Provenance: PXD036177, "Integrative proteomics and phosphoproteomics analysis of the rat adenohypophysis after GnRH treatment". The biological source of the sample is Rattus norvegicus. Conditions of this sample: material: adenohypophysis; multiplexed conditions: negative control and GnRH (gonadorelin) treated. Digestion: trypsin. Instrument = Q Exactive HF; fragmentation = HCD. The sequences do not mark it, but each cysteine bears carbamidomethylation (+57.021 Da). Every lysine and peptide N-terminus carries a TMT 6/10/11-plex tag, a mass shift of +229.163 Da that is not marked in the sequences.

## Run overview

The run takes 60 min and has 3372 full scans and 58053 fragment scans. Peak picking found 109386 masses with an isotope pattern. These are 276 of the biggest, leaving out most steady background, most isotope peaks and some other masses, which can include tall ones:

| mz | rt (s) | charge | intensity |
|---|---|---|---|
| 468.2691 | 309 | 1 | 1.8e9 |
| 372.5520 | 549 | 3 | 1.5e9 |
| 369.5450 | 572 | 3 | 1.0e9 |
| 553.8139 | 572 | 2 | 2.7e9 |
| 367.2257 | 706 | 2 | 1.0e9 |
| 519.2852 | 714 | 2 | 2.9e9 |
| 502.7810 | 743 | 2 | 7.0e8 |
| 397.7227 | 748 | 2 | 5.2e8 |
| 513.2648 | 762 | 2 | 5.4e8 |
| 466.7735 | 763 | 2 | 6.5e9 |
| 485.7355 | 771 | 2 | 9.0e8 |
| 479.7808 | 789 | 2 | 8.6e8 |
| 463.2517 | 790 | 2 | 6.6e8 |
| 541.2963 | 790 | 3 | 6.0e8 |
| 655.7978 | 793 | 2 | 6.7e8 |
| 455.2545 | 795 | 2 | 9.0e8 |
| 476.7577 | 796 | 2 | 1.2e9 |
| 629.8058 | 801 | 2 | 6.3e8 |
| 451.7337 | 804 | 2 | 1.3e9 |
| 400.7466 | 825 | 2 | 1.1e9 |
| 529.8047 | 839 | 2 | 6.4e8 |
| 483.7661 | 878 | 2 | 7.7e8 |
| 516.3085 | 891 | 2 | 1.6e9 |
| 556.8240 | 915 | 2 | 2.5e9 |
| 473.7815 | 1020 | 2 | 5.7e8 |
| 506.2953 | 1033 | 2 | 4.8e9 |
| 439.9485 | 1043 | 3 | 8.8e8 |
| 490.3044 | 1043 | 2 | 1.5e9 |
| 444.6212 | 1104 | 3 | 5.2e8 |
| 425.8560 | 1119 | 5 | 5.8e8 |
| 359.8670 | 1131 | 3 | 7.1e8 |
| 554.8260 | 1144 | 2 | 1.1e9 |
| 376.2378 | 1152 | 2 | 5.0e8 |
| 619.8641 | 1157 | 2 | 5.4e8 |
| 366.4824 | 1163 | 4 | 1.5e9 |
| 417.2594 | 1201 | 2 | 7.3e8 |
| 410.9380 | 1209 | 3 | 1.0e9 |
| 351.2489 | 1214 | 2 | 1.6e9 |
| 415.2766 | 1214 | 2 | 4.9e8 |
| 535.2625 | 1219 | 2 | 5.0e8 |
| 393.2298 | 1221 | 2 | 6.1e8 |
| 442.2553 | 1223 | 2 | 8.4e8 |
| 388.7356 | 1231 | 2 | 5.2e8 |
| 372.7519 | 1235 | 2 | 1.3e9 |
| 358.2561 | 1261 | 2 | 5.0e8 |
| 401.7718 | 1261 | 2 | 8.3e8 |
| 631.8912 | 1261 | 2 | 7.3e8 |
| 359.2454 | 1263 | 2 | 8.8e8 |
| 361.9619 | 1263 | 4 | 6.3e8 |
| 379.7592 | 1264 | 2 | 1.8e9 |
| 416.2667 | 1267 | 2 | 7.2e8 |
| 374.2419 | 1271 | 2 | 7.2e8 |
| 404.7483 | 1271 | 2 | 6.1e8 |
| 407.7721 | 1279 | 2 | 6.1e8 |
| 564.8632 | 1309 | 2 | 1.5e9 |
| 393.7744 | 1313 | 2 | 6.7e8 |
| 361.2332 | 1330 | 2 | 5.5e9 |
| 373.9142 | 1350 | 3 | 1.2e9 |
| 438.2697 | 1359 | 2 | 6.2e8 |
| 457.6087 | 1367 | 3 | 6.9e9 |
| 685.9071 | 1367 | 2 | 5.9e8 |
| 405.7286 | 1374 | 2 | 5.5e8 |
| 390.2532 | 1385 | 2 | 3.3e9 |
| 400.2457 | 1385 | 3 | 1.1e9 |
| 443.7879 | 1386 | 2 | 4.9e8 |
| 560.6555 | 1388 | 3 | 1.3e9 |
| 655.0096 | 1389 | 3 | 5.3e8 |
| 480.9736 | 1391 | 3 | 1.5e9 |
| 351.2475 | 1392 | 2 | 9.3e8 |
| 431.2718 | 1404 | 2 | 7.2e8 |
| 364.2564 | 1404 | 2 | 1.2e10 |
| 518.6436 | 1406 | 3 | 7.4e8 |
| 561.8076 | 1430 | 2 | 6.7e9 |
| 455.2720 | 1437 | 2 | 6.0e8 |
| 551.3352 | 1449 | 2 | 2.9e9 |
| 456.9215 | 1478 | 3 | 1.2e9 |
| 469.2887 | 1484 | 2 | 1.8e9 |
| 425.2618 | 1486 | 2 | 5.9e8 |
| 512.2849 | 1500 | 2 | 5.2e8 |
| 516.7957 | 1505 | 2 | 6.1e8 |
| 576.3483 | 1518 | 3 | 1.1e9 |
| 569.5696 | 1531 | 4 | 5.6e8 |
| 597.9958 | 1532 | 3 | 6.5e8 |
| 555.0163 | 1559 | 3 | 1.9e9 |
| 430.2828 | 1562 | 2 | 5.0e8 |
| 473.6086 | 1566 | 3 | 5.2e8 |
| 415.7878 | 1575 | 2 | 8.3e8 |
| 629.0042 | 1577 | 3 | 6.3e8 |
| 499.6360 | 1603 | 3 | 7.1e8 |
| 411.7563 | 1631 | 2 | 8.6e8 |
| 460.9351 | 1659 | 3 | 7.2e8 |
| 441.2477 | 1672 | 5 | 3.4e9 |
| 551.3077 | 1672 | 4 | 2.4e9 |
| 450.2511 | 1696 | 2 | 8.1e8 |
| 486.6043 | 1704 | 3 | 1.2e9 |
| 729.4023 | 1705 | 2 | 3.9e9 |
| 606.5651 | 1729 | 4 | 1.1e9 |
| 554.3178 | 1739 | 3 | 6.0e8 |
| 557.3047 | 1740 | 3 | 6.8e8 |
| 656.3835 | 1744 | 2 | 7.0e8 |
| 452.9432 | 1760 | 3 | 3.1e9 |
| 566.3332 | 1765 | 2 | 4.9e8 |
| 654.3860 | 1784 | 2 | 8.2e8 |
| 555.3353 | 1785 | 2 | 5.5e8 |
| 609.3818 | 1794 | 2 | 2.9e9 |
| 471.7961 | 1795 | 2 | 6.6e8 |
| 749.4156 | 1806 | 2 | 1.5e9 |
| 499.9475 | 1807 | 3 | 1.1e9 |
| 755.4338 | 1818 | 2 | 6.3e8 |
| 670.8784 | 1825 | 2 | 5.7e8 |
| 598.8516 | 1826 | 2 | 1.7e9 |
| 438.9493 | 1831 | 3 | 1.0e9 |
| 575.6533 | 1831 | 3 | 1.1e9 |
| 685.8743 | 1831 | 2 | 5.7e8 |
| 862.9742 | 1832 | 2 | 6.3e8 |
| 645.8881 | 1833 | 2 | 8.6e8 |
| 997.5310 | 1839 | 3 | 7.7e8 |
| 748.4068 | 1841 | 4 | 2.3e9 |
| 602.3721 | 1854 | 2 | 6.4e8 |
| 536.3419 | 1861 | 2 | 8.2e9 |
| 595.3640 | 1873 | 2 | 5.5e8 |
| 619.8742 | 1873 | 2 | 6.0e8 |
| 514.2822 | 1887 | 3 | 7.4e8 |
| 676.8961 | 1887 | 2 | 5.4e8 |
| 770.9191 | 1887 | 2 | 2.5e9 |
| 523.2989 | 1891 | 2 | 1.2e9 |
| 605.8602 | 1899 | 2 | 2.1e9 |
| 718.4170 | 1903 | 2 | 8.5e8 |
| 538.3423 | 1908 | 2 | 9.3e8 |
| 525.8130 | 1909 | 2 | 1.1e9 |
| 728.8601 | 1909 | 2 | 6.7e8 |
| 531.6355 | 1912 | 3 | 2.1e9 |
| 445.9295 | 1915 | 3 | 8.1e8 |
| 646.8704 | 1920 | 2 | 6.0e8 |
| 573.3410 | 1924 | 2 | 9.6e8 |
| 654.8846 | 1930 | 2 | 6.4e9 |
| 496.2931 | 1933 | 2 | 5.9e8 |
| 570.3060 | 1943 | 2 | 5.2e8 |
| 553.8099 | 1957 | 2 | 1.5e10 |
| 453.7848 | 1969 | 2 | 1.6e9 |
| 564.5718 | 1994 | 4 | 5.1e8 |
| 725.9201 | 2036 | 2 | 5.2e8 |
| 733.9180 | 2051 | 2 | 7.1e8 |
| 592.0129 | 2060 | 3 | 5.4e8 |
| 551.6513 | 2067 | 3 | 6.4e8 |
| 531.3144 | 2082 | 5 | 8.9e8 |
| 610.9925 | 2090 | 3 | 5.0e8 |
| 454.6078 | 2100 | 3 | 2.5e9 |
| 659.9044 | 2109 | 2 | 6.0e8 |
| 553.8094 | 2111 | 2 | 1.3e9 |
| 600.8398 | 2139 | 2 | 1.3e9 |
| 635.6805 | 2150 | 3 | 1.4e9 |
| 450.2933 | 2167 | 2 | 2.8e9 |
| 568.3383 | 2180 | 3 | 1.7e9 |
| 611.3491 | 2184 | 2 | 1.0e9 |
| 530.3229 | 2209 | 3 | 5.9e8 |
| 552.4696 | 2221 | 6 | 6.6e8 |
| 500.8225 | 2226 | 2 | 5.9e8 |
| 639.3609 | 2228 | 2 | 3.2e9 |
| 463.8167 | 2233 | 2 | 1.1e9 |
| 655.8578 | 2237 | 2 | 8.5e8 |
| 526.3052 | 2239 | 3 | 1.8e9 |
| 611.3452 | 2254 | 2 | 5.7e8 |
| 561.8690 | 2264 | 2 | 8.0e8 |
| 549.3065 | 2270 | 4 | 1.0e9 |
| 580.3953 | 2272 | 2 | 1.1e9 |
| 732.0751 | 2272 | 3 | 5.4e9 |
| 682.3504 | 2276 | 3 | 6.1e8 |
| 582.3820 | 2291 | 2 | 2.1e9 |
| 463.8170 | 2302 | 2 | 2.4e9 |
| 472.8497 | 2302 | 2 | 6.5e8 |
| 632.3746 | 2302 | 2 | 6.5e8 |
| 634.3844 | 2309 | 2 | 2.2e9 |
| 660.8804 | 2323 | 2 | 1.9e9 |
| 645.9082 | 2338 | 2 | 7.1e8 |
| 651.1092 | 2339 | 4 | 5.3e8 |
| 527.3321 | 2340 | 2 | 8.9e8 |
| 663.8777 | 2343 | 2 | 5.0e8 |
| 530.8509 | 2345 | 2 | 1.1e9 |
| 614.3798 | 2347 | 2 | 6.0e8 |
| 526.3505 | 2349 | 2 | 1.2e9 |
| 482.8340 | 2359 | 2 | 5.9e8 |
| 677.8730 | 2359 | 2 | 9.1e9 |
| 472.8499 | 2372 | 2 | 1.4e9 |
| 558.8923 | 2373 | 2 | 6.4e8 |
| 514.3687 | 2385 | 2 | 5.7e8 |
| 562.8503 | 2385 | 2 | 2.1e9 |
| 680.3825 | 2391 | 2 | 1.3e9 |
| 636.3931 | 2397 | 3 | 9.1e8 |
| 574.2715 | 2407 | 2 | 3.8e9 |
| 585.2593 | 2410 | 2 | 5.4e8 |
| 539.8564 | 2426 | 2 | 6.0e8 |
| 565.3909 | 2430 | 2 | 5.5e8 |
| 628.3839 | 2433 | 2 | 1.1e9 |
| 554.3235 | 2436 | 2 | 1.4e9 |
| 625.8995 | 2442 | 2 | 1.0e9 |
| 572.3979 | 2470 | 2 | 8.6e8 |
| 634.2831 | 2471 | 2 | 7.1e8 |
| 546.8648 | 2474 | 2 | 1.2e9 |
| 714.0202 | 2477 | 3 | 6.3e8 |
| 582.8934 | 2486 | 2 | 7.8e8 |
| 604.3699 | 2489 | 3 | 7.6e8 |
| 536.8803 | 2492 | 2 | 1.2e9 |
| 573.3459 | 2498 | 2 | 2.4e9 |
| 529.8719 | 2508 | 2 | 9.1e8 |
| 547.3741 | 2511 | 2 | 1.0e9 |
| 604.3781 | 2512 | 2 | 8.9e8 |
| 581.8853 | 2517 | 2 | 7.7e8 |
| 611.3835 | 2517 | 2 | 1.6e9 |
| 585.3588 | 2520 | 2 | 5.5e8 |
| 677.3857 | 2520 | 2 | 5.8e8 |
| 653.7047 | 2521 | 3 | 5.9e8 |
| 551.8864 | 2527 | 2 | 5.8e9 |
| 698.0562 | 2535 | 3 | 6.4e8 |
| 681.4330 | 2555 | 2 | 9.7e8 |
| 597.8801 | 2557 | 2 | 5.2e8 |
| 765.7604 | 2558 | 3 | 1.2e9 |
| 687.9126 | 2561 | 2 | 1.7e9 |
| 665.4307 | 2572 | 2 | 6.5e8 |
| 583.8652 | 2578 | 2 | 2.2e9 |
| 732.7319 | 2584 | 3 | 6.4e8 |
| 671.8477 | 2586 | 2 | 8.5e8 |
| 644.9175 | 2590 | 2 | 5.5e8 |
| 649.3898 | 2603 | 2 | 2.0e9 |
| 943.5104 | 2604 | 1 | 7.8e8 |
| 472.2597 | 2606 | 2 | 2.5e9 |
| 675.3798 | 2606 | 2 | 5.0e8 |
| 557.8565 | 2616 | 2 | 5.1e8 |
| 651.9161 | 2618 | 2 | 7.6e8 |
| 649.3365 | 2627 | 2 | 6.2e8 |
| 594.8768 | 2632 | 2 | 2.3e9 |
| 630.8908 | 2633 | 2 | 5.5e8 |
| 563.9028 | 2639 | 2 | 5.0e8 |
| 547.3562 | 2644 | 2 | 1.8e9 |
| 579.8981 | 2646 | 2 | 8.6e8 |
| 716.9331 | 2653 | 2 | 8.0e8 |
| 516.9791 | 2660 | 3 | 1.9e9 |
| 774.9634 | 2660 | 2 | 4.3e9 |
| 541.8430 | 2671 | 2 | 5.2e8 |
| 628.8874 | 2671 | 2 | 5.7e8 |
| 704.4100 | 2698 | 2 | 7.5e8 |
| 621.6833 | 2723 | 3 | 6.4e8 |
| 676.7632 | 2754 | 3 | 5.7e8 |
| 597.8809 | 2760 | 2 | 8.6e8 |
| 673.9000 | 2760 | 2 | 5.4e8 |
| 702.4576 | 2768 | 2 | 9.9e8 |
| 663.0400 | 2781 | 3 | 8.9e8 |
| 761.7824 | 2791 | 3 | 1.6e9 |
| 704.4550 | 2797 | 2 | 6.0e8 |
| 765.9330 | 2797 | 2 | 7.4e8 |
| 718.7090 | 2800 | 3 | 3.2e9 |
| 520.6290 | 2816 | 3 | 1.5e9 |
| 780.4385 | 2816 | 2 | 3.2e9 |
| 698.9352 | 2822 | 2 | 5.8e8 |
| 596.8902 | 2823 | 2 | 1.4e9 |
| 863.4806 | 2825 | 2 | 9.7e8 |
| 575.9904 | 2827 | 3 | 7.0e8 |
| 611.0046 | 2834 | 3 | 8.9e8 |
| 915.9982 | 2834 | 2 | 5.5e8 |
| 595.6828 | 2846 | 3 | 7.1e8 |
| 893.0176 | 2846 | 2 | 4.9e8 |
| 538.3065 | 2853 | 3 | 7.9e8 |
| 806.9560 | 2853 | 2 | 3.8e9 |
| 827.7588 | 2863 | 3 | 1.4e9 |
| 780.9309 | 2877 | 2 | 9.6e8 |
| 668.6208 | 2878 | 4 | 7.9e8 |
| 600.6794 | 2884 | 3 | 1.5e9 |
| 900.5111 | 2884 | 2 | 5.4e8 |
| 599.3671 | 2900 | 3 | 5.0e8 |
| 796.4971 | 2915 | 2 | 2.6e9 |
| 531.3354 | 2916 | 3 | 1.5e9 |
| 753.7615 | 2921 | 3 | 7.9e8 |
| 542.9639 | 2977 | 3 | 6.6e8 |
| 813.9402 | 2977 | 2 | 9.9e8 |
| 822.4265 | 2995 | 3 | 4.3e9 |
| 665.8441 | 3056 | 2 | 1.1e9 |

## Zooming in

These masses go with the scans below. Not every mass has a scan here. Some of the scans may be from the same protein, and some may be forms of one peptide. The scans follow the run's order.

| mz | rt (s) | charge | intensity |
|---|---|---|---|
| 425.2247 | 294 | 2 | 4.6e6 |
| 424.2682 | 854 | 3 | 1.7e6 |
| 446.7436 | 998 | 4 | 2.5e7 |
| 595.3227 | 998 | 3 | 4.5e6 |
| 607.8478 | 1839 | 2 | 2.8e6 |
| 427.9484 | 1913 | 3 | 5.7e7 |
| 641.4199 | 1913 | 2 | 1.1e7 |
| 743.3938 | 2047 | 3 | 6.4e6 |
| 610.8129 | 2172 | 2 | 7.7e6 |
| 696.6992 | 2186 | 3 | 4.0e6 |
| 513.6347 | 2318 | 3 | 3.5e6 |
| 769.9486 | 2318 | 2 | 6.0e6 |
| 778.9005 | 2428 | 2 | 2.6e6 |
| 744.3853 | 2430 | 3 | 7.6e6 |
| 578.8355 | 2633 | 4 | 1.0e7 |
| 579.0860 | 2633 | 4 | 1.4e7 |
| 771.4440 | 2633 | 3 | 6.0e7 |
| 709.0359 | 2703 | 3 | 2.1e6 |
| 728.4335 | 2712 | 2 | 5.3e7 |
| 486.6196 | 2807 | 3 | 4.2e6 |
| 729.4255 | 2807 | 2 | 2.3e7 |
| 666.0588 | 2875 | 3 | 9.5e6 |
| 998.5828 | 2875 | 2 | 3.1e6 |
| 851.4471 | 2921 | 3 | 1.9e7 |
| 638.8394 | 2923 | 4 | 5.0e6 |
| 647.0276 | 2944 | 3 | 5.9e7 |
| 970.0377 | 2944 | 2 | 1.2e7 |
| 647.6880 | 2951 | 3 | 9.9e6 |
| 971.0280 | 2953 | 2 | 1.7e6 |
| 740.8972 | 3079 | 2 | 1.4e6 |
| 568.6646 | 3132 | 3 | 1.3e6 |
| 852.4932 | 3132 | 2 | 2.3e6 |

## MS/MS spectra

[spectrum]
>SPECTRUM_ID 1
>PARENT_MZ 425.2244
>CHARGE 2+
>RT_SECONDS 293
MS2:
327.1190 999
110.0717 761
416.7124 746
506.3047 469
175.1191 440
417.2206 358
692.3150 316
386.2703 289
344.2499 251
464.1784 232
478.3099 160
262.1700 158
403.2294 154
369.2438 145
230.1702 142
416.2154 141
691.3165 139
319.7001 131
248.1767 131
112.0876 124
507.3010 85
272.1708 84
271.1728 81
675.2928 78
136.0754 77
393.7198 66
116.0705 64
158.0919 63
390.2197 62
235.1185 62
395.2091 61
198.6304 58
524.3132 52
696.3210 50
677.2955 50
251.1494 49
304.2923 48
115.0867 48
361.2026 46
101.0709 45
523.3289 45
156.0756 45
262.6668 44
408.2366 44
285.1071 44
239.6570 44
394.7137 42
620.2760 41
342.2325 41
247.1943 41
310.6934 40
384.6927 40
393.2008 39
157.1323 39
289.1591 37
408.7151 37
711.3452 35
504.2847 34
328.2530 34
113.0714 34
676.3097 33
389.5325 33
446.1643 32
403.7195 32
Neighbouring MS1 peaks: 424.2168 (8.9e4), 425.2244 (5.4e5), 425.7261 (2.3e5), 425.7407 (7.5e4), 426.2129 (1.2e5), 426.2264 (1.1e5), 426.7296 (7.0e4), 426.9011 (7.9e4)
Top hit: no confident match

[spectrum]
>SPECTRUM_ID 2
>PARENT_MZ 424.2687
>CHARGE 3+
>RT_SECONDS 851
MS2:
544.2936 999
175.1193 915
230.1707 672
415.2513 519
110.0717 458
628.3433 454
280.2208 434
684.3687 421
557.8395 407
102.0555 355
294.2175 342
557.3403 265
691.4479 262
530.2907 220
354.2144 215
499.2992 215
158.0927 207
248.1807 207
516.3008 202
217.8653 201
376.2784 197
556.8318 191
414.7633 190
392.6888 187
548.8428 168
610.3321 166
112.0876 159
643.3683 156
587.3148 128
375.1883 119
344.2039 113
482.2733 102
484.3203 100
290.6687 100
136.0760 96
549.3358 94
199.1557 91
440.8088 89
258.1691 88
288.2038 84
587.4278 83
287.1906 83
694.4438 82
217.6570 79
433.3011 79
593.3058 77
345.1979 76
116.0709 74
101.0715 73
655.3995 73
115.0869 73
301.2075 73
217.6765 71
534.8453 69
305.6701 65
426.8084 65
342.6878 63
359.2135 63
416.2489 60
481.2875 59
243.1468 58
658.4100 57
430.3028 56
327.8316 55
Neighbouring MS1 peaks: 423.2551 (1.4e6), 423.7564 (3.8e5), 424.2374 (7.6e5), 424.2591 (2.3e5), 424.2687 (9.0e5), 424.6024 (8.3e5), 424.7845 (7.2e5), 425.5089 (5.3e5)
Top hit: KPPVSER (98%)
Protein: Protein unc-119 homolog A (Unc119, Q62885)
What each peak is: imm. E (102.06), imm. R-17 (112.09), y(1)-17 (158.09), y(1) (175.12), whole tag (230.17), b(1)^2+ (294.22), y(6)^2+ (342.69), b(4)^2+ (440.81), b(5)^2+ (484.32), b(6)^2+ (548.84), y(5) (587.31), b(1) (587.43), y(6) (684.37)

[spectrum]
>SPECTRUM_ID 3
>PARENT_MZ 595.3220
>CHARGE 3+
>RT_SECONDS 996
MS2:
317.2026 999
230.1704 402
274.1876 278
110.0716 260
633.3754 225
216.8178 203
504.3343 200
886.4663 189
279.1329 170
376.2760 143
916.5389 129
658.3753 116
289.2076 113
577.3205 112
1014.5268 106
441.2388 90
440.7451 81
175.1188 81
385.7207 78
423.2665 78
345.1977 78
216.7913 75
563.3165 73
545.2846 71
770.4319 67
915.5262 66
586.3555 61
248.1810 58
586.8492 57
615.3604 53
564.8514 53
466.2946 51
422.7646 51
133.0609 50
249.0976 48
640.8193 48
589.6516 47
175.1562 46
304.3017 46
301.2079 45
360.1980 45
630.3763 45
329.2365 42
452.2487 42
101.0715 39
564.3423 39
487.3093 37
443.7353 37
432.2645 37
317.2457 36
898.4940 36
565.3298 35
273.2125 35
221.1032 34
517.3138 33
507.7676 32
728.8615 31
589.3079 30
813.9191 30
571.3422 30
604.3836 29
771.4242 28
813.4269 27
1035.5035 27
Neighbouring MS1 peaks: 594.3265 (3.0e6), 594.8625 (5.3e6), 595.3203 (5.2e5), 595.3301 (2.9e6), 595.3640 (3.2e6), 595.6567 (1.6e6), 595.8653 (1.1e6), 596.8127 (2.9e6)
Top hit: VHTGFDQHEQK (99%)
Protein: non-specific serine/threonine protein kinase (Pak4, F7FL63)
What each peak is: imm. Q (101.07), imm. H (110.07), whole tag (230.17), b(1) (329.24), y(1) (376.28), y(4)^2+ (385.72), y(5)-18^2+ (440.75), y(5)-17^2+ (441.24), b(6)^2+ (443.74), b(2) (466.29), y(2)-17 (487.31), y(2) (504.33), b(7)^2+ (507.77), precursor-18^3+ (589.31), precursor-17^3+ (589.65), y(3)-18 (615.36), y(3) (633.38), b(9)^2+ (640.82), y(4) (770.43), b(5) (771.42), b(6) (886.47), y(5) (898.49), b(7) (1014.53)

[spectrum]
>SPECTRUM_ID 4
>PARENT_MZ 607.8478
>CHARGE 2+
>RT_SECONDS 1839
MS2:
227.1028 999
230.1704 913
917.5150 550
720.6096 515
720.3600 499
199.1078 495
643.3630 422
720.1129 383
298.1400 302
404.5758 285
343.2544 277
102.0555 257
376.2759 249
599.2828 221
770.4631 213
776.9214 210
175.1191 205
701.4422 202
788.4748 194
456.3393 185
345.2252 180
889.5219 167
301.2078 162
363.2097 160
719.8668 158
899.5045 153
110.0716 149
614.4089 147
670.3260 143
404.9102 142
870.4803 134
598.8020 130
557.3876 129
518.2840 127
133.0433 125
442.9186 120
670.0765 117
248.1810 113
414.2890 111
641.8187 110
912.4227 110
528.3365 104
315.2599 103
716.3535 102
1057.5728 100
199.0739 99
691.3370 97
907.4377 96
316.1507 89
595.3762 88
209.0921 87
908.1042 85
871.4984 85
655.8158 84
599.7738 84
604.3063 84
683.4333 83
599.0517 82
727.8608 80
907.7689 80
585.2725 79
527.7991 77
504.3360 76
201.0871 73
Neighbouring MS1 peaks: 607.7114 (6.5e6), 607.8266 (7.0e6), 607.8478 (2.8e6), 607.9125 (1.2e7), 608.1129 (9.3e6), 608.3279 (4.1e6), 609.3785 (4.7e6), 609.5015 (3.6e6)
Top hit: LVSPEDVAR (80%)
Protein: Heat shock 70 kDa protein 14 (Hspa14, Q6AYB4), if the peptide is right
What each peak is: imm. E (102.06), y(1) (175.12), whole tag (230.17), a(1) (315.26), b(1) (343.25), y(3) (345.23), b(6) (870.48)

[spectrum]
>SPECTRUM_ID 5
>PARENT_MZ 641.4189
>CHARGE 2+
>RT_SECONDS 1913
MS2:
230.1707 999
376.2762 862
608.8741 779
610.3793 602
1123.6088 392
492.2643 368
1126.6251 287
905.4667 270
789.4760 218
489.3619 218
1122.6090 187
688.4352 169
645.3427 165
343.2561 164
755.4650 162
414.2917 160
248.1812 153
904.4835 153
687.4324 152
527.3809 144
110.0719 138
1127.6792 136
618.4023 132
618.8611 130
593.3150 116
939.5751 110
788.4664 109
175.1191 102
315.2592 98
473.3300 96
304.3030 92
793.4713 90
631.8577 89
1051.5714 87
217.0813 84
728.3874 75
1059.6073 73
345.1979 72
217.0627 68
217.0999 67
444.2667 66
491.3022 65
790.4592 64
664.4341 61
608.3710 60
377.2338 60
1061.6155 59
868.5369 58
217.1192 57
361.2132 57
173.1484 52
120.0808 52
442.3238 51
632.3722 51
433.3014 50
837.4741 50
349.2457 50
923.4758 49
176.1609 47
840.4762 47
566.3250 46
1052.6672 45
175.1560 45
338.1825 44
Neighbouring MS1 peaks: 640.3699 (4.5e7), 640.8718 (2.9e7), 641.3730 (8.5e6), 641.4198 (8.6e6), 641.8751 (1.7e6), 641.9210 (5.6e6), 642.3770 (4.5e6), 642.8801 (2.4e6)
Top hit: LALHELK (99%)
Protein: GTP:AMP phosphotransferase AK3, mitochondrial (Ak3, P29411)
What each peak is: imm. H (110.07), whole tag (230.17), a(1) (315.26), b(1) (343.26), y(1) (376.28), b(2) (414.29), y(2) (489.36), b(3) (527.38), y(3) (618.40), b(4) (664.43), y(4) (755.47), b(5) (793.47), y(5) (868.54), y(6) (939.58)

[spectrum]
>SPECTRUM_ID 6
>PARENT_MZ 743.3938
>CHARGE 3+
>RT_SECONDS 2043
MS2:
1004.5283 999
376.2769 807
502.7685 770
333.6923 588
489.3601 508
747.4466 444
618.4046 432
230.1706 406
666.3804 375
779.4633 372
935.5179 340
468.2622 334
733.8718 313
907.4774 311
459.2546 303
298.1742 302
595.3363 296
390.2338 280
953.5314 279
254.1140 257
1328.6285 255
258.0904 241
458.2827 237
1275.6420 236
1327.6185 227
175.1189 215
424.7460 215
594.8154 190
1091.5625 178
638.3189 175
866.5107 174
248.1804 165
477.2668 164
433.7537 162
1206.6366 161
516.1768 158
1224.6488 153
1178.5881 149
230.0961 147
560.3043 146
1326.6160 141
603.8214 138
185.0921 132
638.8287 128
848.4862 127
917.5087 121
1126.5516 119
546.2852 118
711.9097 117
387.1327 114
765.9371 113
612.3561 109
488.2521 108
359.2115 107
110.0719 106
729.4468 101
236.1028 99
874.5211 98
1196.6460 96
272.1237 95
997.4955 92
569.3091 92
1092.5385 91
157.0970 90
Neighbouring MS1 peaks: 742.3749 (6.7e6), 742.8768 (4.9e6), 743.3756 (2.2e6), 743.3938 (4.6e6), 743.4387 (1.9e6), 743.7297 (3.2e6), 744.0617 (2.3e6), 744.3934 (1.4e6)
Top hit: LDHALSSPSSPCEEIK (99%)
Protein: Phytanoyl-CoA hydroxylase-interacting protein-like (Phyhipl, Q6AYN4)
What each peak is: imm. H (110.07), SP-28 internal (157.10), SP internal (185.09), PC-28 internal (230.10), whole tag (230.17), SSP-18 internal (254.11), PC internal (258.09), SSP internal (272.12), b(3)^2+ (298.17), b(4)^2+ (333.69), y(1) (376.28), PCE internal (387.13), b(5)^2+ (390.23), b(6)-18^2+ (424.75), b(6)^2+ (433.75), b(2) (458.28), b(7)-18^2+ (468.26), b(7)^2+ (477.27), y(2) (489.36), y(6)^2+ (502.77), PCEE internal (516.18), y(7)^2+ (546.29), b(9)-18^2+ (560.30), b(9)^2+ (569.31), b(3) (595.34), b(10)-18^2+ (603.82), y(3) (618.40), b(4) (666.38), y(4) (747.45), b(5) (779.46), b(6)-18 (848.49), y(5) (907.48), b(7)-18 (935.52), b(7) (953.53), y(6) (1004.53), y(7) (1091.56), y(8) (1178.59), a(10) (1196.65), b(10)-18 (1206.64), b(10) (1224.65), y(9) (1275.64)

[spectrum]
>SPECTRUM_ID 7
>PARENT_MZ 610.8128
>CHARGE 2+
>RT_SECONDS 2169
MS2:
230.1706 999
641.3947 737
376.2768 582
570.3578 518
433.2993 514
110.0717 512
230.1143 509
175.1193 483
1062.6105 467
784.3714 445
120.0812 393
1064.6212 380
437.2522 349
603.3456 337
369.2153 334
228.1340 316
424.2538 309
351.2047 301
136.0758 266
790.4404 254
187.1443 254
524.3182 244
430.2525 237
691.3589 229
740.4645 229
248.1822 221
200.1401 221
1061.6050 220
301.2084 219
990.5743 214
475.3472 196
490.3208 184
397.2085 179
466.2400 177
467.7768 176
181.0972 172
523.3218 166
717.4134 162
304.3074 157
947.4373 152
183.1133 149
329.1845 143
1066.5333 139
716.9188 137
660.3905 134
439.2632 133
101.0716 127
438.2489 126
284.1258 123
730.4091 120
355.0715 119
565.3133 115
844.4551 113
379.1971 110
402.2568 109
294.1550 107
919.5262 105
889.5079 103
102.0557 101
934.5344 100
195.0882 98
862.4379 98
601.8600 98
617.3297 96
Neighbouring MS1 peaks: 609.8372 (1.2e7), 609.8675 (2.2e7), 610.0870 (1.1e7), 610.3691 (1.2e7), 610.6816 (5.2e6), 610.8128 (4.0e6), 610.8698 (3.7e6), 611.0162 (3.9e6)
Top hit: none found

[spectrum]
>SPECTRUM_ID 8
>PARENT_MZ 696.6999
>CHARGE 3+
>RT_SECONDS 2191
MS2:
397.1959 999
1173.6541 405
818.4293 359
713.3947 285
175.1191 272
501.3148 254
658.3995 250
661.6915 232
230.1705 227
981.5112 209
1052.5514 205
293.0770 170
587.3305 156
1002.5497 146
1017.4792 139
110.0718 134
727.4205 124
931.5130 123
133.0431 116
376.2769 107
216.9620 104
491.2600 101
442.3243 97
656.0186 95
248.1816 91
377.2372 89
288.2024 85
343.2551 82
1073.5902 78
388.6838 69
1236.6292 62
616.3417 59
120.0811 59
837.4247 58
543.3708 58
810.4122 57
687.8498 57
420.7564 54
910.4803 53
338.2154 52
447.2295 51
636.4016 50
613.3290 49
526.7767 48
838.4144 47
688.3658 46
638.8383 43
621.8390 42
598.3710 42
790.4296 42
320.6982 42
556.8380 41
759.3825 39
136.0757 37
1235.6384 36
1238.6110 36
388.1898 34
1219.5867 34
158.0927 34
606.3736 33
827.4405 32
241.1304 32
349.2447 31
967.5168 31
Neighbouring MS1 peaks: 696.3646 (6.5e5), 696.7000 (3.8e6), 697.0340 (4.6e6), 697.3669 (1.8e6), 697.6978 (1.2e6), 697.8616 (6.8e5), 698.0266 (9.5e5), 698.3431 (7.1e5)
Top hit: unidentified

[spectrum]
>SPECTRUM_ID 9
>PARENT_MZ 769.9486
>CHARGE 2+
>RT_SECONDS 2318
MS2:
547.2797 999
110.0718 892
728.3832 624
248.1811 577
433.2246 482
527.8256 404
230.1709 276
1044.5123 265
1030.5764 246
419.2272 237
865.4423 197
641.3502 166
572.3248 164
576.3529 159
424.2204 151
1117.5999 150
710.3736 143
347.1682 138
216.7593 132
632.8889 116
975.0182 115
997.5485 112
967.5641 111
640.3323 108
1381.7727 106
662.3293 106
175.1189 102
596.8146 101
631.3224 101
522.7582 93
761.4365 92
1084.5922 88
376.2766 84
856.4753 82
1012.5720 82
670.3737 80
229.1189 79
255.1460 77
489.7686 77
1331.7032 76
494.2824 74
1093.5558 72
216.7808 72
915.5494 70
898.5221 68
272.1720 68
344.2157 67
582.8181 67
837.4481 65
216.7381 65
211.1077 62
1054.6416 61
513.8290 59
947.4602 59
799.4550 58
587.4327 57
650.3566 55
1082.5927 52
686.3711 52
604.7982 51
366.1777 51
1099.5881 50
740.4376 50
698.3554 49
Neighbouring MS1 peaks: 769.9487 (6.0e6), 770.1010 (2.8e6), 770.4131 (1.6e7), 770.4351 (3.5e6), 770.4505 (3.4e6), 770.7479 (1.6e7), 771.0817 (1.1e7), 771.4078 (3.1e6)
Top hit: NLDNIVLQQPR (90%)
Protein: Exocyst complex component (Exoc6b, A0ABK0M2U2)
What each peak is: y(1) (175.12), whole tag (230.17), y(2)-17 (255.15), y(2) (272.17), b(1) (344.22), b(3) (572.32), b(4) (686.37), y(6) (740.44), precursor-17^2+ (761.44), b(5) (799.46), b(6) (898.52), y(8) (967.56), y(9) (1082.59)

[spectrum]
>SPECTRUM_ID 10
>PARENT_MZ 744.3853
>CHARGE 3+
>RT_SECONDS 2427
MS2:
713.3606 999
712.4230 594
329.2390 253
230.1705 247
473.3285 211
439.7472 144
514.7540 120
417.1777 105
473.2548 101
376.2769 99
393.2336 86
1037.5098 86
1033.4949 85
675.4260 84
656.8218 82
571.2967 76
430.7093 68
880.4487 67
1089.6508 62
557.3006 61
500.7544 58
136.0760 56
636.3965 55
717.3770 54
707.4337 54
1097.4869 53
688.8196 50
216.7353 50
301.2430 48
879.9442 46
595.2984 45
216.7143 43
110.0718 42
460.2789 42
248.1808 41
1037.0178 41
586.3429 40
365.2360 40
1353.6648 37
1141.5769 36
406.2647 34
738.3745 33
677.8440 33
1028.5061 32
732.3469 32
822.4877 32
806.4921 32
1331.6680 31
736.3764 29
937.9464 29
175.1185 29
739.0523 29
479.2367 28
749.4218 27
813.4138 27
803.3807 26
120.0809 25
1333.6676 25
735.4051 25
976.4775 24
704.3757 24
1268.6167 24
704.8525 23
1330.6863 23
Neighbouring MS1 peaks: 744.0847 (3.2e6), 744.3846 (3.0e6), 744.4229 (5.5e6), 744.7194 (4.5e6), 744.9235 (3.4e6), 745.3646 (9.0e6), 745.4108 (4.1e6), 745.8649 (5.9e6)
Top hit: GADIMYTGTVDCWRK (90%)
Protein: ADP/ATP translocase 1 (Slc25a4, Q05962)
What each peak is: imm. Y (136.08), whole tag (230.17), y(1) (376.28), y(4)^2+ (439.75), b(3) (473.25), b(4) (586.34), b(5) (717.38), precursor-18^3+ (738.37), y(12)^2+ (879.94), b(6) (880.45), y(5)-17 (976.48), y(9)-18 (1333.67), b(11) (1353.66)

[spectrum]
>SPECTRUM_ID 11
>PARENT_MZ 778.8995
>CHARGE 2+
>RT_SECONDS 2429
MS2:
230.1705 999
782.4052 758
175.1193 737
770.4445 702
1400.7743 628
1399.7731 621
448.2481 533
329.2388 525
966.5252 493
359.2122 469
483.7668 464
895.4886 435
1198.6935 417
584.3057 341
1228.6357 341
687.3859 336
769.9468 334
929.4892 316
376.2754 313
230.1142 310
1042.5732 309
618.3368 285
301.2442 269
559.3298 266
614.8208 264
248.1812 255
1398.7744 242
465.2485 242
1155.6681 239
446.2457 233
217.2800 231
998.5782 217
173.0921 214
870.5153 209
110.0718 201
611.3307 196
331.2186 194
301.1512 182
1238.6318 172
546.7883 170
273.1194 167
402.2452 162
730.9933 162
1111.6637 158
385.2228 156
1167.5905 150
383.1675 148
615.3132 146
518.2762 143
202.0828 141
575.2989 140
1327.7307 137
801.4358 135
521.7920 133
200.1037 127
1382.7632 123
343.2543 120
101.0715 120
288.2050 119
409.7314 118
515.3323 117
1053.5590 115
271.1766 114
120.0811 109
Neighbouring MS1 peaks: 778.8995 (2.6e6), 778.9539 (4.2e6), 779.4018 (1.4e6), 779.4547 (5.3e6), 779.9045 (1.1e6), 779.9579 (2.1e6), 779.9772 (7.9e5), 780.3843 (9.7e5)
Top hit: YFAGNLASGGAAGAT (99%)
Protein: ADP/ATP translocase 1 (Slc25a4, Q05962) (or a close relative)
What each peak is: imm. F (120.08), y(2)-18 (173.09), y(3)-18 (230.11), whole tag (230.17), y(4)-18 (301.15), b(5) (782.41), b(6) (895.49), b(7) (966.53), b(8) (1053.56), b(10) (1167.59), b(11) (1238.63)

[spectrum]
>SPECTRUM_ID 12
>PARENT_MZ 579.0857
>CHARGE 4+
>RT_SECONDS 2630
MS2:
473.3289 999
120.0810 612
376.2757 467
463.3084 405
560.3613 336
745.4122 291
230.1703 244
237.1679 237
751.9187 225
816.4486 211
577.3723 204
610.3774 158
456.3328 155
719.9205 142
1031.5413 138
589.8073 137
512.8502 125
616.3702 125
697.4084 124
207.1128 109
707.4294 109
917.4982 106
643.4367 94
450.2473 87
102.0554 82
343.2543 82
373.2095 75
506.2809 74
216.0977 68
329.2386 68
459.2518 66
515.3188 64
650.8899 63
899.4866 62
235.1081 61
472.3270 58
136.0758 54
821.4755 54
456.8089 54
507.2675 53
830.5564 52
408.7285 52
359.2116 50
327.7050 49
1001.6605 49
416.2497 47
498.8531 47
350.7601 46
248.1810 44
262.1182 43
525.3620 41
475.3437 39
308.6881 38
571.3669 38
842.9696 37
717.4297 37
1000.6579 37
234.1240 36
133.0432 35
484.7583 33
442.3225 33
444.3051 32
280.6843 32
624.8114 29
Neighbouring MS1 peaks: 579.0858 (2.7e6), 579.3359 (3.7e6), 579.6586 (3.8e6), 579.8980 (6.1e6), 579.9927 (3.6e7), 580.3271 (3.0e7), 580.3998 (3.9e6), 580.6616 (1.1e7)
Top hit: KIPNIEM[+15.9949]SDLSFSK via the M+1 peak (98%)
Protein: Beta-2-microglobulin (B2m, P07151)
What each peak is: imm. E (102.06), imm. F (120.08), whole tag (230.17), b(2)^2+ (350.76), y(1) (376.28), y(2) (463.31), b(5)^2+ (512.85), b(6)^2+ (577.37), y(3) (610.38), b(7)^2+ (650.89), y(4) (697.41), b(9)^2+ (751.92), b(11)-18^2+ (842.97)

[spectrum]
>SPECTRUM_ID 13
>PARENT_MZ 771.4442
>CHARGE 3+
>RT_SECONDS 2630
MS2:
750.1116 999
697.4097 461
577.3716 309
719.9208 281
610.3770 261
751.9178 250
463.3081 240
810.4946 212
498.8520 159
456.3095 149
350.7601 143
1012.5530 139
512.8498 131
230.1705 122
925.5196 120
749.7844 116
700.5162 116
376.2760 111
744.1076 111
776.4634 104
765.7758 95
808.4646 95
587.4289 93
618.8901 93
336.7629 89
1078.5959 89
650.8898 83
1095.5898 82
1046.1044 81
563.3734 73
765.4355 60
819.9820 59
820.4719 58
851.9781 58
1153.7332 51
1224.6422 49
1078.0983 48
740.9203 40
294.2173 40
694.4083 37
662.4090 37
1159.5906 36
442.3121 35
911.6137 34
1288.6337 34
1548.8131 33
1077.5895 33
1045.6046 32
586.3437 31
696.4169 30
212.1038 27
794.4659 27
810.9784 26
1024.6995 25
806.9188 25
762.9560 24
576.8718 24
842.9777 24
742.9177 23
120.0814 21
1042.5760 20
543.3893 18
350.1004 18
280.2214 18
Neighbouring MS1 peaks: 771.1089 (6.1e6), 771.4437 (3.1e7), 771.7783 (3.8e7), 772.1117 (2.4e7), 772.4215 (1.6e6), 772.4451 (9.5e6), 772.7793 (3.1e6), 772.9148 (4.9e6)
Top hit: KIPNIEM[+15.9949]SDLSFSK (99%)
Protein: Beta-2-microglobulin (B2m, P07151)
What each peak is: imm. F (120.08), PN internal (212.10), whole tag (230.17), b(1)^2+ (294.22), M[+15.9949]SD internal (350.10), b(2)^2+ (350.76), y(1) (376.28), b(4)^2+ (456.31), y(2) (463.31), b(5)^2+ (512.85), b(6)^2+ (577.37), b(1) (587.43), y(3) (610.38), b(7)^2+ (650.89), b(8)^2+ (694.41), y(4) (697.41), b(2) (700.52), b(9)-18^2+ (742.92), precursor-64^3+ (750.11), b(9)^2+ (751.92), precursor-18^3+ (765.44), precursor-17^3+ (765.78), b(10)^2+ (808.46), y(5) (810.49), b(11)-18^2+ (842.98), b(11)^2+ (851.98), b(4) (911.61), y(6) (925.52), y(7) (1012.55), b(5) (1024.70), y(8)-64 (1095.59), b(6) (1153.73), y(8) (1159.59), y(9) (1288.63), y(12)-64 (1548.81)

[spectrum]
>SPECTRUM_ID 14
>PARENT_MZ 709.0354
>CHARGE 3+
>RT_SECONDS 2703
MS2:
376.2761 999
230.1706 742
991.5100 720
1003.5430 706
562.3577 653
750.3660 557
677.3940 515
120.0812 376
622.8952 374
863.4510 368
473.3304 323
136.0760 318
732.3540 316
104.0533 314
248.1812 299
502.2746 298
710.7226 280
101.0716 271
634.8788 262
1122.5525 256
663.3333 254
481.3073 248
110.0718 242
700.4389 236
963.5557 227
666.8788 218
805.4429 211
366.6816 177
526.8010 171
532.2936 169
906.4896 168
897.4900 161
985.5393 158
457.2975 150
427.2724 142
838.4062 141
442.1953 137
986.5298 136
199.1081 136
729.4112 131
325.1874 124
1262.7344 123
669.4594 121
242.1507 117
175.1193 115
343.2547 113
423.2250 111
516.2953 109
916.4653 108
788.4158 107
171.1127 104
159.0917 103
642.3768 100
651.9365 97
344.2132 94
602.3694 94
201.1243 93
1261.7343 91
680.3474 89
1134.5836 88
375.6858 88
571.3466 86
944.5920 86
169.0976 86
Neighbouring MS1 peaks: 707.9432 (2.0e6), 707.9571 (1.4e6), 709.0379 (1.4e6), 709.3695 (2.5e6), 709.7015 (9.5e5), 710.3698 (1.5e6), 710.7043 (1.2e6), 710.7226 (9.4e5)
Top hit: SQSMSLQMPTQDWK (99%)
Protein: AMP deaminase (Ampd3, A6I819)
What each peak is: imm. Q (101.07), imm. M (104.05), imm. W (159.09), PT-28 internal (171.11), PT internal (199.11), SL internal (201.12), whole tag (230.17), LQ internal (242.15), y(1) (376.28), PTQD internal (442.20), y(6)^2+ (502.27), b(3) (532.29), y(2) (562.36), b(4) (663.33), b(5)-18 (732.35), b(5) (750.37), y(4)-17 (788.42), y(4) (805.44), b(6) (863.45), y(5) (906.49), y(6)-18 (985.54), b(7) (991.51), y(6) (1003.54), b(8) (1122.55), y(7) (1134.58)

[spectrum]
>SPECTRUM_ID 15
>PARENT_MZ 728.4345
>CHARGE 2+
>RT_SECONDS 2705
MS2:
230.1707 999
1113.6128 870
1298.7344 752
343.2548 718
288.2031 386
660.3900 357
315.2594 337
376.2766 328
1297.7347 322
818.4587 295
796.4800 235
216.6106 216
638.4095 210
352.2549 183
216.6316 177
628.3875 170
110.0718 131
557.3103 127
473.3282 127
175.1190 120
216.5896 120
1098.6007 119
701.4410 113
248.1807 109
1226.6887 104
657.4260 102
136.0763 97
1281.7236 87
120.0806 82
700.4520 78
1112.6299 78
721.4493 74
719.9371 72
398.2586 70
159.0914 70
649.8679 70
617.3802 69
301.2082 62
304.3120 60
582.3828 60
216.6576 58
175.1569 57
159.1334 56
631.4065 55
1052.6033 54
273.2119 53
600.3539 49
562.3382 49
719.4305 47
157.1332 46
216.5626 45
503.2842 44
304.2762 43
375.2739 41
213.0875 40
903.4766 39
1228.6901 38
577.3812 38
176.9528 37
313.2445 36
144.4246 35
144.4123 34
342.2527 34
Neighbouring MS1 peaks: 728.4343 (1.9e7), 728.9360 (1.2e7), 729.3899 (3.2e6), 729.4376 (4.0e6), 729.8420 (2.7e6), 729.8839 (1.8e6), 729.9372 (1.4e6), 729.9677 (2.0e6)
Top hit: none found

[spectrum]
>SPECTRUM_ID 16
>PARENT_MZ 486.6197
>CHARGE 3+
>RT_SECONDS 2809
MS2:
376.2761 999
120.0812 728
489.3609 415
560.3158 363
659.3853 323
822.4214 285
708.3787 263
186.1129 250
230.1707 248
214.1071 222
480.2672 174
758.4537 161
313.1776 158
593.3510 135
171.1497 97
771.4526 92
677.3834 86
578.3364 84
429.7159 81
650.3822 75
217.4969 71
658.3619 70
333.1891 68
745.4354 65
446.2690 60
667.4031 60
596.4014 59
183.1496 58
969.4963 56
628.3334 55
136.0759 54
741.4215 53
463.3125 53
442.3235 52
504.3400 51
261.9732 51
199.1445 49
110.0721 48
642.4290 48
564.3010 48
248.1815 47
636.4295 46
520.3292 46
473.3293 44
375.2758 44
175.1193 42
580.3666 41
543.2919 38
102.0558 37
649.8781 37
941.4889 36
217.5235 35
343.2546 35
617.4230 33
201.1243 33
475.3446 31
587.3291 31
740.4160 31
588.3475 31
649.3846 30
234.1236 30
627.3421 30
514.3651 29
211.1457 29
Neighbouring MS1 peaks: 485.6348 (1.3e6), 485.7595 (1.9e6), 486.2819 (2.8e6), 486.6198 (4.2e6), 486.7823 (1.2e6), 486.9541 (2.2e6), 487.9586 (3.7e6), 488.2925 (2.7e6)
Top hit: SYLDNFIK (99%)
Protein: non-specific serine/threonine protein kinase (Pak4, F7FL63)
What each peak is: imm. F (120.08), imm. Y (136.08), whole tag (230.17), y(1) (376.28), b(2) (480.27), y(2) (489.36), b(3) (593.35), y(3) (636.43), b(4) (708.38), b(5) (822.42), a(6) (941.49), b(6) (969.50)

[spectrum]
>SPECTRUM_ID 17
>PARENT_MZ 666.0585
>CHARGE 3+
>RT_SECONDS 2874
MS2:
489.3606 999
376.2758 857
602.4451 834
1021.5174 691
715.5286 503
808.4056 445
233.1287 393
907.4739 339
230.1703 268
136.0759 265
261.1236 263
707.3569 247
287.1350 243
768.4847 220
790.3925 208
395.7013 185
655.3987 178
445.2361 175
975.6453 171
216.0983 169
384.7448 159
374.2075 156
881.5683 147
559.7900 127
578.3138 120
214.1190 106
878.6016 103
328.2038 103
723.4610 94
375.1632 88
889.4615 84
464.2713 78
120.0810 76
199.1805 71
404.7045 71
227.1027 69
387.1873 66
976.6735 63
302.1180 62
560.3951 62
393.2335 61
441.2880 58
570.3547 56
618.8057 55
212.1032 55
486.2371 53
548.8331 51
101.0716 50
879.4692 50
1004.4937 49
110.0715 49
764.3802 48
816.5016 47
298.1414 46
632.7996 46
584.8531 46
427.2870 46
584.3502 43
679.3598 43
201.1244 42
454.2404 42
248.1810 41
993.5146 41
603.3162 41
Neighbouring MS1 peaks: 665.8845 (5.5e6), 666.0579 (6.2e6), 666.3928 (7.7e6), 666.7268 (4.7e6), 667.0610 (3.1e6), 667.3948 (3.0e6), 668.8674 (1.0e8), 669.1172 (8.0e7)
Top hit: YANETVNPYLIIK (99%)
Protein: Calpain-6 (Capn6, A6KG84)
What each peak is: imm. Y (136.08), TV internal (201.12), NP internal (212.10), VN internal (214.12), whole tag (230.17), PY-28 internal (233.13), PY internal (261.12), PYL internal (374.21), y(1) (376.28), b(1) (393.23), b(2) (464.27), y(2) (489.36), b(3) (578.31), y(3) (602.45), a(4) (679.36), b(4) (707.36), y(4) (715.53), b(5)-18 (790.39), b(5) (808.41), b(6)-18 (889.46), b(6) (907.47), y(6) (975.65), b(7)-17 (1004.49), b(7) (1021.52)

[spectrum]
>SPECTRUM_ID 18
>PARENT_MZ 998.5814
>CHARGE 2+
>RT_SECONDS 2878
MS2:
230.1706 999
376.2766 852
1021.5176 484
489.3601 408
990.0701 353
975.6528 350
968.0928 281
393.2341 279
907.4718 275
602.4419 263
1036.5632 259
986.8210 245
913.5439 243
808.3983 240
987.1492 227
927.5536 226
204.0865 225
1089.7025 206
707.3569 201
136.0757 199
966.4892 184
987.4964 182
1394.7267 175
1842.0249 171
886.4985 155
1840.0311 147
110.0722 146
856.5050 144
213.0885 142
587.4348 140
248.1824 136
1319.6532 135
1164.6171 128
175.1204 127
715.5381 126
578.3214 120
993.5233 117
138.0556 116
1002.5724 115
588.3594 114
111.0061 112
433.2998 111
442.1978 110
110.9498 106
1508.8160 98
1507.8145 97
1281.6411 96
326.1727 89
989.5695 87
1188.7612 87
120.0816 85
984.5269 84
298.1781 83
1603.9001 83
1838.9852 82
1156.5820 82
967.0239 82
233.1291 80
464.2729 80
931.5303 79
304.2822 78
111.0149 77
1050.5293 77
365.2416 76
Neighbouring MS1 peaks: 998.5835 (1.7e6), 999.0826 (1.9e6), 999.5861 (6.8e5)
Same neutral mass as scan 17, at another charge and at about the same time. The peaks in common include that scan's b(5), b(6), b(7), y(1), y(2), y(3), y(4) and y(6).
Top hit: YANETVNPYLIIK (99%)
Protein: Calpain-6 (Capn6, A6KG84)
What each peak is: imm. Y (136.08), whole tag (230.17), a(1) (365.24), y(1) (376.28), b(1) (393.23), b(2) (464.27), y(2) (489.36), b(3) (578.32), y(3) (602.44), b(4) (707.36), y(4) (715.54), b(5) (808.40), b(6) (907.47), y(6) (975.65), precursor-18^2+ (989.57), precursor-17^2+ (990.07), a(7) (993.52), b(7) (1021.52), y(7) (1089.70), y(8) (1188.76), b(9) (1281.64), b(10) (1394.73), b(11) (1507.81), b(11) isotope (1508.82), y(12) (1603.90)

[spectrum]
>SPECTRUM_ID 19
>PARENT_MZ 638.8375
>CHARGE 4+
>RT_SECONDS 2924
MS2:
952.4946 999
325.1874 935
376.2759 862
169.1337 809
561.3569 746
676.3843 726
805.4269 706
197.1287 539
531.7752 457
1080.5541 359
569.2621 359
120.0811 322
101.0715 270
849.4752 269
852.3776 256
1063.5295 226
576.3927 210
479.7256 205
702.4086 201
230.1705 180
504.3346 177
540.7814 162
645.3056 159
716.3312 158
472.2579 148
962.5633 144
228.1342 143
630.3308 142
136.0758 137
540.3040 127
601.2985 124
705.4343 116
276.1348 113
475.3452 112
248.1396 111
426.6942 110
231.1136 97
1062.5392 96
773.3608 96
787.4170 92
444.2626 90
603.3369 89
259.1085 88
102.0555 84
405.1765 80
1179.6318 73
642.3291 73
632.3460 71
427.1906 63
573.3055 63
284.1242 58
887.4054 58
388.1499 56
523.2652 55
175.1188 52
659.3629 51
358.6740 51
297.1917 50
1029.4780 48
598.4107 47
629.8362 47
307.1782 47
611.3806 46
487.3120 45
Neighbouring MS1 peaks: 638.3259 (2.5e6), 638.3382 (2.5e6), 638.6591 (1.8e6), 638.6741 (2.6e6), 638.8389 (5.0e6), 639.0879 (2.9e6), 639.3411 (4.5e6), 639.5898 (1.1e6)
Top hit: ADNDAGNAAIDSLLNYETVK (90%)
Protein: Iron-sulfur clusters transporter ABCB7, mitochondrial (Abcb7, Q704E8)
What each peak is: imm. E (102.06), imm. Y (136.08), whole tag (230.17), y(1) (376.28), y(2) (475.35), y(3) (576.39), b(4) (645.31), y(4) (705.43), b(6) (773.36), b(7) (887.41), b(9) (1029.48)

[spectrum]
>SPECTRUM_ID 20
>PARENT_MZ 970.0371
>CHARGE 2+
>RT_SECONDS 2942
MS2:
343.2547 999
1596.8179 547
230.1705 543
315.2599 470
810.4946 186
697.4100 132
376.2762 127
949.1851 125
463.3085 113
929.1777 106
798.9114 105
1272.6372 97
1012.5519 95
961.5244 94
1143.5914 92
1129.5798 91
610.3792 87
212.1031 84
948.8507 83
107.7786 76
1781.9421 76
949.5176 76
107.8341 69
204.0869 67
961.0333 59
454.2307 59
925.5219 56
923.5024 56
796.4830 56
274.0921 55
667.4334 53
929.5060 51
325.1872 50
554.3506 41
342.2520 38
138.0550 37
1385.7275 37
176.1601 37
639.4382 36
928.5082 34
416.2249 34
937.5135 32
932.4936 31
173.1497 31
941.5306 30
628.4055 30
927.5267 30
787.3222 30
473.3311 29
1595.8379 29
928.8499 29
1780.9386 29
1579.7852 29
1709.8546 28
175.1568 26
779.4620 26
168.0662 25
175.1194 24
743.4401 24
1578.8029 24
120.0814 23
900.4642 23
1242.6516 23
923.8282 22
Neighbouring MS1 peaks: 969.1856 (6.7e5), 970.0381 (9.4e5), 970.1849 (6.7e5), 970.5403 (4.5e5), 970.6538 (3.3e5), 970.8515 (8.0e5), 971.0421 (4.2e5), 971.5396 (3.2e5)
Compared with scan 13, the neutral mass is about 373.25 Da lighter. Recurring here: scan 13's y(1), y(2), y(3), y(4), y(5), y(6) and y(7).
Top hit: IPNIEMSDLSFSK (99%)
Protein: Beta-2-microglobulin (B2m, P07151)
What each peak is: imm. F (120.08), PN internal (212.10), whole tag (230.17), a(1) (315.26), PNI internal (325.19), b(1) (343.25), y(1) (376.28), PNIE internal (454.23), y(2) (463.31), b(3) (554.35), y(3) (610.38), a(4) (639.44), b(4) (667.43), y(4) (697.41), b(5) (796.48), y(12)^2+ (798.91), y(5) (810.49), y(6) (925.52), b(6) (927.53), precursor-18^2+ (961.03), precursor-17^2+ (961.52), y(7) (1012.55), b(8) (1129.58), y(8) (1143.59), b(9) (1242.65), y(9) (1272.64), y(10) (1385.73), y(12)-18 (1578.80), y(12)-17 (1579.79), y(12) (1596.82)

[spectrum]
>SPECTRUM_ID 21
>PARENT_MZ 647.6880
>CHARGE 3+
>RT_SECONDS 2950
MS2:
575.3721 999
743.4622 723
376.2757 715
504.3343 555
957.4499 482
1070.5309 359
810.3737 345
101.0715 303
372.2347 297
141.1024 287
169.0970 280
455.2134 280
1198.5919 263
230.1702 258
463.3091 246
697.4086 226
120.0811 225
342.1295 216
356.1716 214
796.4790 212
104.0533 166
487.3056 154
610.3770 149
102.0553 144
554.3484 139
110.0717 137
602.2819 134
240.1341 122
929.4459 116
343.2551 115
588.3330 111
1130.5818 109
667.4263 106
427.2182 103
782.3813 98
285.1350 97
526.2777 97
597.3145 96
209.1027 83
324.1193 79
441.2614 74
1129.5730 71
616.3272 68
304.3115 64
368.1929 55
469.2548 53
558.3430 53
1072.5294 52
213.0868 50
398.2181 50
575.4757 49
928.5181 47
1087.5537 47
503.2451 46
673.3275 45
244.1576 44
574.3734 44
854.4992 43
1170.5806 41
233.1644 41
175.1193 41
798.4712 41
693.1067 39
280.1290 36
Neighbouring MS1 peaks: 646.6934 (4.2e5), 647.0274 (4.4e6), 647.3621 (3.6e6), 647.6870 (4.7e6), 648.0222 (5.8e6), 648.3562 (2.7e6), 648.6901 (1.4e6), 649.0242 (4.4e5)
Top hit: IPNIEMSDLSFSK via the M+2 peak (90%)
Protein: Beta-2-microglobulin (B2m, P07151)
What each peak is: imm. E (102.06), imm. M (104.05), imm. F (120.08), whole tag (230.17), b(1) (343.26), y(1) (376.28), y(2) (463.31), b(3) (554.35), y(3) (610.38), b(4) (667.43), y(4) (697.41), b(5) (796.48), b(8) (1129.57), b(8) isotope (1130.58)

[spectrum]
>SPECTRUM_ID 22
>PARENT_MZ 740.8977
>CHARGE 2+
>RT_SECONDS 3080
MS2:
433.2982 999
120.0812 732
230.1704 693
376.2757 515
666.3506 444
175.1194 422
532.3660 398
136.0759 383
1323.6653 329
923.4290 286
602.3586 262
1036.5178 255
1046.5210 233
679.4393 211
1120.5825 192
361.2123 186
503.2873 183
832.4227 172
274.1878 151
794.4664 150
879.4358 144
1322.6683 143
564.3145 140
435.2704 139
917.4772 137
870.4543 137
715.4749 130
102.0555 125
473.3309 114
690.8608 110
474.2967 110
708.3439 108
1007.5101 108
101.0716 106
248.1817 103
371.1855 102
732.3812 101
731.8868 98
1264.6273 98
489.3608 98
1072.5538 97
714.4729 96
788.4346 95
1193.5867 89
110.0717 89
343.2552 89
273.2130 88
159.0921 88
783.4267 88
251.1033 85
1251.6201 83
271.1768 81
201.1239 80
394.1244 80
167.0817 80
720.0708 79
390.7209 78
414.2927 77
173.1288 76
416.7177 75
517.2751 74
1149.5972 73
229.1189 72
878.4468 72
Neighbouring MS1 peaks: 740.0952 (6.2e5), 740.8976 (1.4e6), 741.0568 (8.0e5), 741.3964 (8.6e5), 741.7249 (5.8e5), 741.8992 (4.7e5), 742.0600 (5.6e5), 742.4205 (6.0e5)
Top hit: MLQWEEFLR (99%)
Protein: Biogenesis of lysosome-related organelles complex 1 subunit 5 (Bloc1s5, B2GV52)
What each peak is: imm. Q (101.07), imm. E (102.06), imm. F (120.08), imm. W (159.09), y(1) (175.12), whole tag (230.17), y(2)-17 (271.18), b(1) (361.21), y(3) (435.27), b(2) (474.30), y(4) (564.31), b(3) (602.36), precursor-18^2+ (731.89), precursor-17^2+ (732.38), b(4) (788.43), y(6) (879.44), b(5) (917.48), b(6) (1046.52), y(8) (1120.58), b(7) (1193.59)

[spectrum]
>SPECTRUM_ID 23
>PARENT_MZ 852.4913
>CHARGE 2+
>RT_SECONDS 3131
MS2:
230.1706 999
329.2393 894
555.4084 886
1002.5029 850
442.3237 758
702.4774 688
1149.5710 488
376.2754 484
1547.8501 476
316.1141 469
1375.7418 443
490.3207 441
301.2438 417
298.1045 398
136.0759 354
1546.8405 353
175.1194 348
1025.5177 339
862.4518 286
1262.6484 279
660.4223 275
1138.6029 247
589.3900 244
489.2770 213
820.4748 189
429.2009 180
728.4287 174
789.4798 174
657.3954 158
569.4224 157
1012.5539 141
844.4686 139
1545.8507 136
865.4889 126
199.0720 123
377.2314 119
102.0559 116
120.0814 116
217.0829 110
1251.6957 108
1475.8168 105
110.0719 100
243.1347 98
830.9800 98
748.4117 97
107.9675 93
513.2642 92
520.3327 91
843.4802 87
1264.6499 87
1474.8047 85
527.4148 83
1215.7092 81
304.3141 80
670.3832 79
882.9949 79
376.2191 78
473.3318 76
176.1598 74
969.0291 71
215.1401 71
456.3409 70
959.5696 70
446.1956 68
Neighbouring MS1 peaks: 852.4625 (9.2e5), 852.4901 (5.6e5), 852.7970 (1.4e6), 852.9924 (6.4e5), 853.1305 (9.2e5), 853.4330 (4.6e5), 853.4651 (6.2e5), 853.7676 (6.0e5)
Top hit: VLLFPWTEQSVR (99%)
Protein: Threonine aldolase 1 (Tha1, M0R6H1)
What each peak is: imm. E (102.06), imm. F (120.08), y(1) (175.12), whole tag (230.17), a(1) (301.24), b(1) (329.24), b(2) (442.32), y(4) (489.28), a(3) (527.41), b(3) (555.41), b(4) (702.48), precursor-18^2+ (843.48), y(8) (1002.50), y(9) (1149.57), b(8) (1215.71), y(10) (1262.65), y(11) (1375.74)
Likely also present: EFLENYLLTDEGLEAVNK (3+), giving y(1) (376.28), y(2) (490.32), y(3) (589.39), y(4) (660.42), b(4) (748.41), b(5) (862.45), y(7) (959.57), b(6) (1025.52), b(7) (1138.60)

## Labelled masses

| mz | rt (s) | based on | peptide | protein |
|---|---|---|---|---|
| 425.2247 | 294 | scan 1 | unassigned | - |
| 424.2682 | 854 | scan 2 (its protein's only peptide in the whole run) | KPPVSER | Unc119 (rests on one peptide) |
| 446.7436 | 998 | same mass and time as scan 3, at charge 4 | VHTGFDQHEQK | Pak4 |
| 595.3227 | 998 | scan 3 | VHTGFDQHEQK | Pak4 |
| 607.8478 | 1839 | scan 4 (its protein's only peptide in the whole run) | LVSPEDVAR (uncertain) | Hspa14, if the peptide is right (rests on one peptide) |
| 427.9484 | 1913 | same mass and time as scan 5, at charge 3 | LALHELK | Ak3 |
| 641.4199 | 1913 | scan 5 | LALHELK | Ak3 |
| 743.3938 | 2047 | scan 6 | LDHALSSPSSPCEEIK | Phyhipl |
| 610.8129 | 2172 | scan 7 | unassigned | - |
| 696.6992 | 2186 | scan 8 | unassigned | - |
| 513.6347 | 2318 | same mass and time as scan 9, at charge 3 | NLDNIVLQQPR | Exoc6b |
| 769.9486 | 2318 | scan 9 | NLDNIVLQQPR | Exoc6b |
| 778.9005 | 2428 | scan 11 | YFAGNLASGGAAGAT | Slc25a4 (or a close relative) |
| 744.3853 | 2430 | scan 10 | GADIMYTGTVDCWRK | Slc25a4 |
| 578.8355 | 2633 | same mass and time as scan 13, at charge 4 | KIPNIEM[+15.9949]SDLSFSK | B2m |
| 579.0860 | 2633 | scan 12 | KIPNIEM[+15.9949]SDLSFSK via the M+1 peak | B2m |
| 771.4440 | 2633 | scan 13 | KIPNIEM[+15.9949]SDLSFSK | B2m |
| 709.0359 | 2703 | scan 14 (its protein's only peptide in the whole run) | SQSMSLQMPTQDWK | Ampd3 (rests on one peptide) |
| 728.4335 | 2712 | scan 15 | unassigned | - |
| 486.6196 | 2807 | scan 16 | SYLDNFIK | Pak4 |
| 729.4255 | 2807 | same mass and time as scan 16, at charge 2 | SYLDNFIK | Pak4 |
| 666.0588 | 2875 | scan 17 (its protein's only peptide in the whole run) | YANETVNPYLIIK | Capn6 (rests on one peptide) |
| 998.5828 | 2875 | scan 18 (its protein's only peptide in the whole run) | YANETVNPYLIIK | Capn6 (rests on one peptide) |
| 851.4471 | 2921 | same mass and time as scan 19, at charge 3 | ADNDAGNAAIDSLLNYETVK | Abcb7 |
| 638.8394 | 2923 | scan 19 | ADNDAGNAAIDSLLNYETVK | Abcb7 |
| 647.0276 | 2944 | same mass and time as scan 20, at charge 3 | IPNIEMSDLSFSK | B2m |
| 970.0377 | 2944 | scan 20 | IPNIEMSDLSFSK | B2m |
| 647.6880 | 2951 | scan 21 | IPNIEMSDLSFSK via the M+2 peak | B2m |
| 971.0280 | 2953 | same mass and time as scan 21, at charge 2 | IPNIEMSDLSFSK via the M+2 peak | B2m |
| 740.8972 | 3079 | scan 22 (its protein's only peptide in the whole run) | MLQWEEFLR | Bloc1s5 (rests on one peptide) |
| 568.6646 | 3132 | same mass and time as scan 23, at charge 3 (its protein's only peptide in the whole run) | VLLFPWTEQSVR | Tha1 (rests on one peptide) |
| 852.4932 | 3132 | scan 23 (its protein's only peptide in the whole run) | VLLFPWTEQSVR | Tha1 (rests on one peptide) |

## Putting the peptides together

- Scans 3 and 16: 2 peptides of non-specific serine/threonine protein kinase (Pak4, F7FL63). These scans cover residues 21-31 and 321-328 of its 593 residues.
- Scans 10 and 11: 2 peptides of ADP/ATP translocase 1 (Slc25a4, Q05962). These scans cover residues 112-126 and 246-260 of its 298 residues. 1 of the peptides could also come from a close relative.
- Scans 12, 13, 20 and 21: 2 peptides of Beta-2-microglobulin (B2m, P07151). These scans cover residues 65-78 of its 119 residues.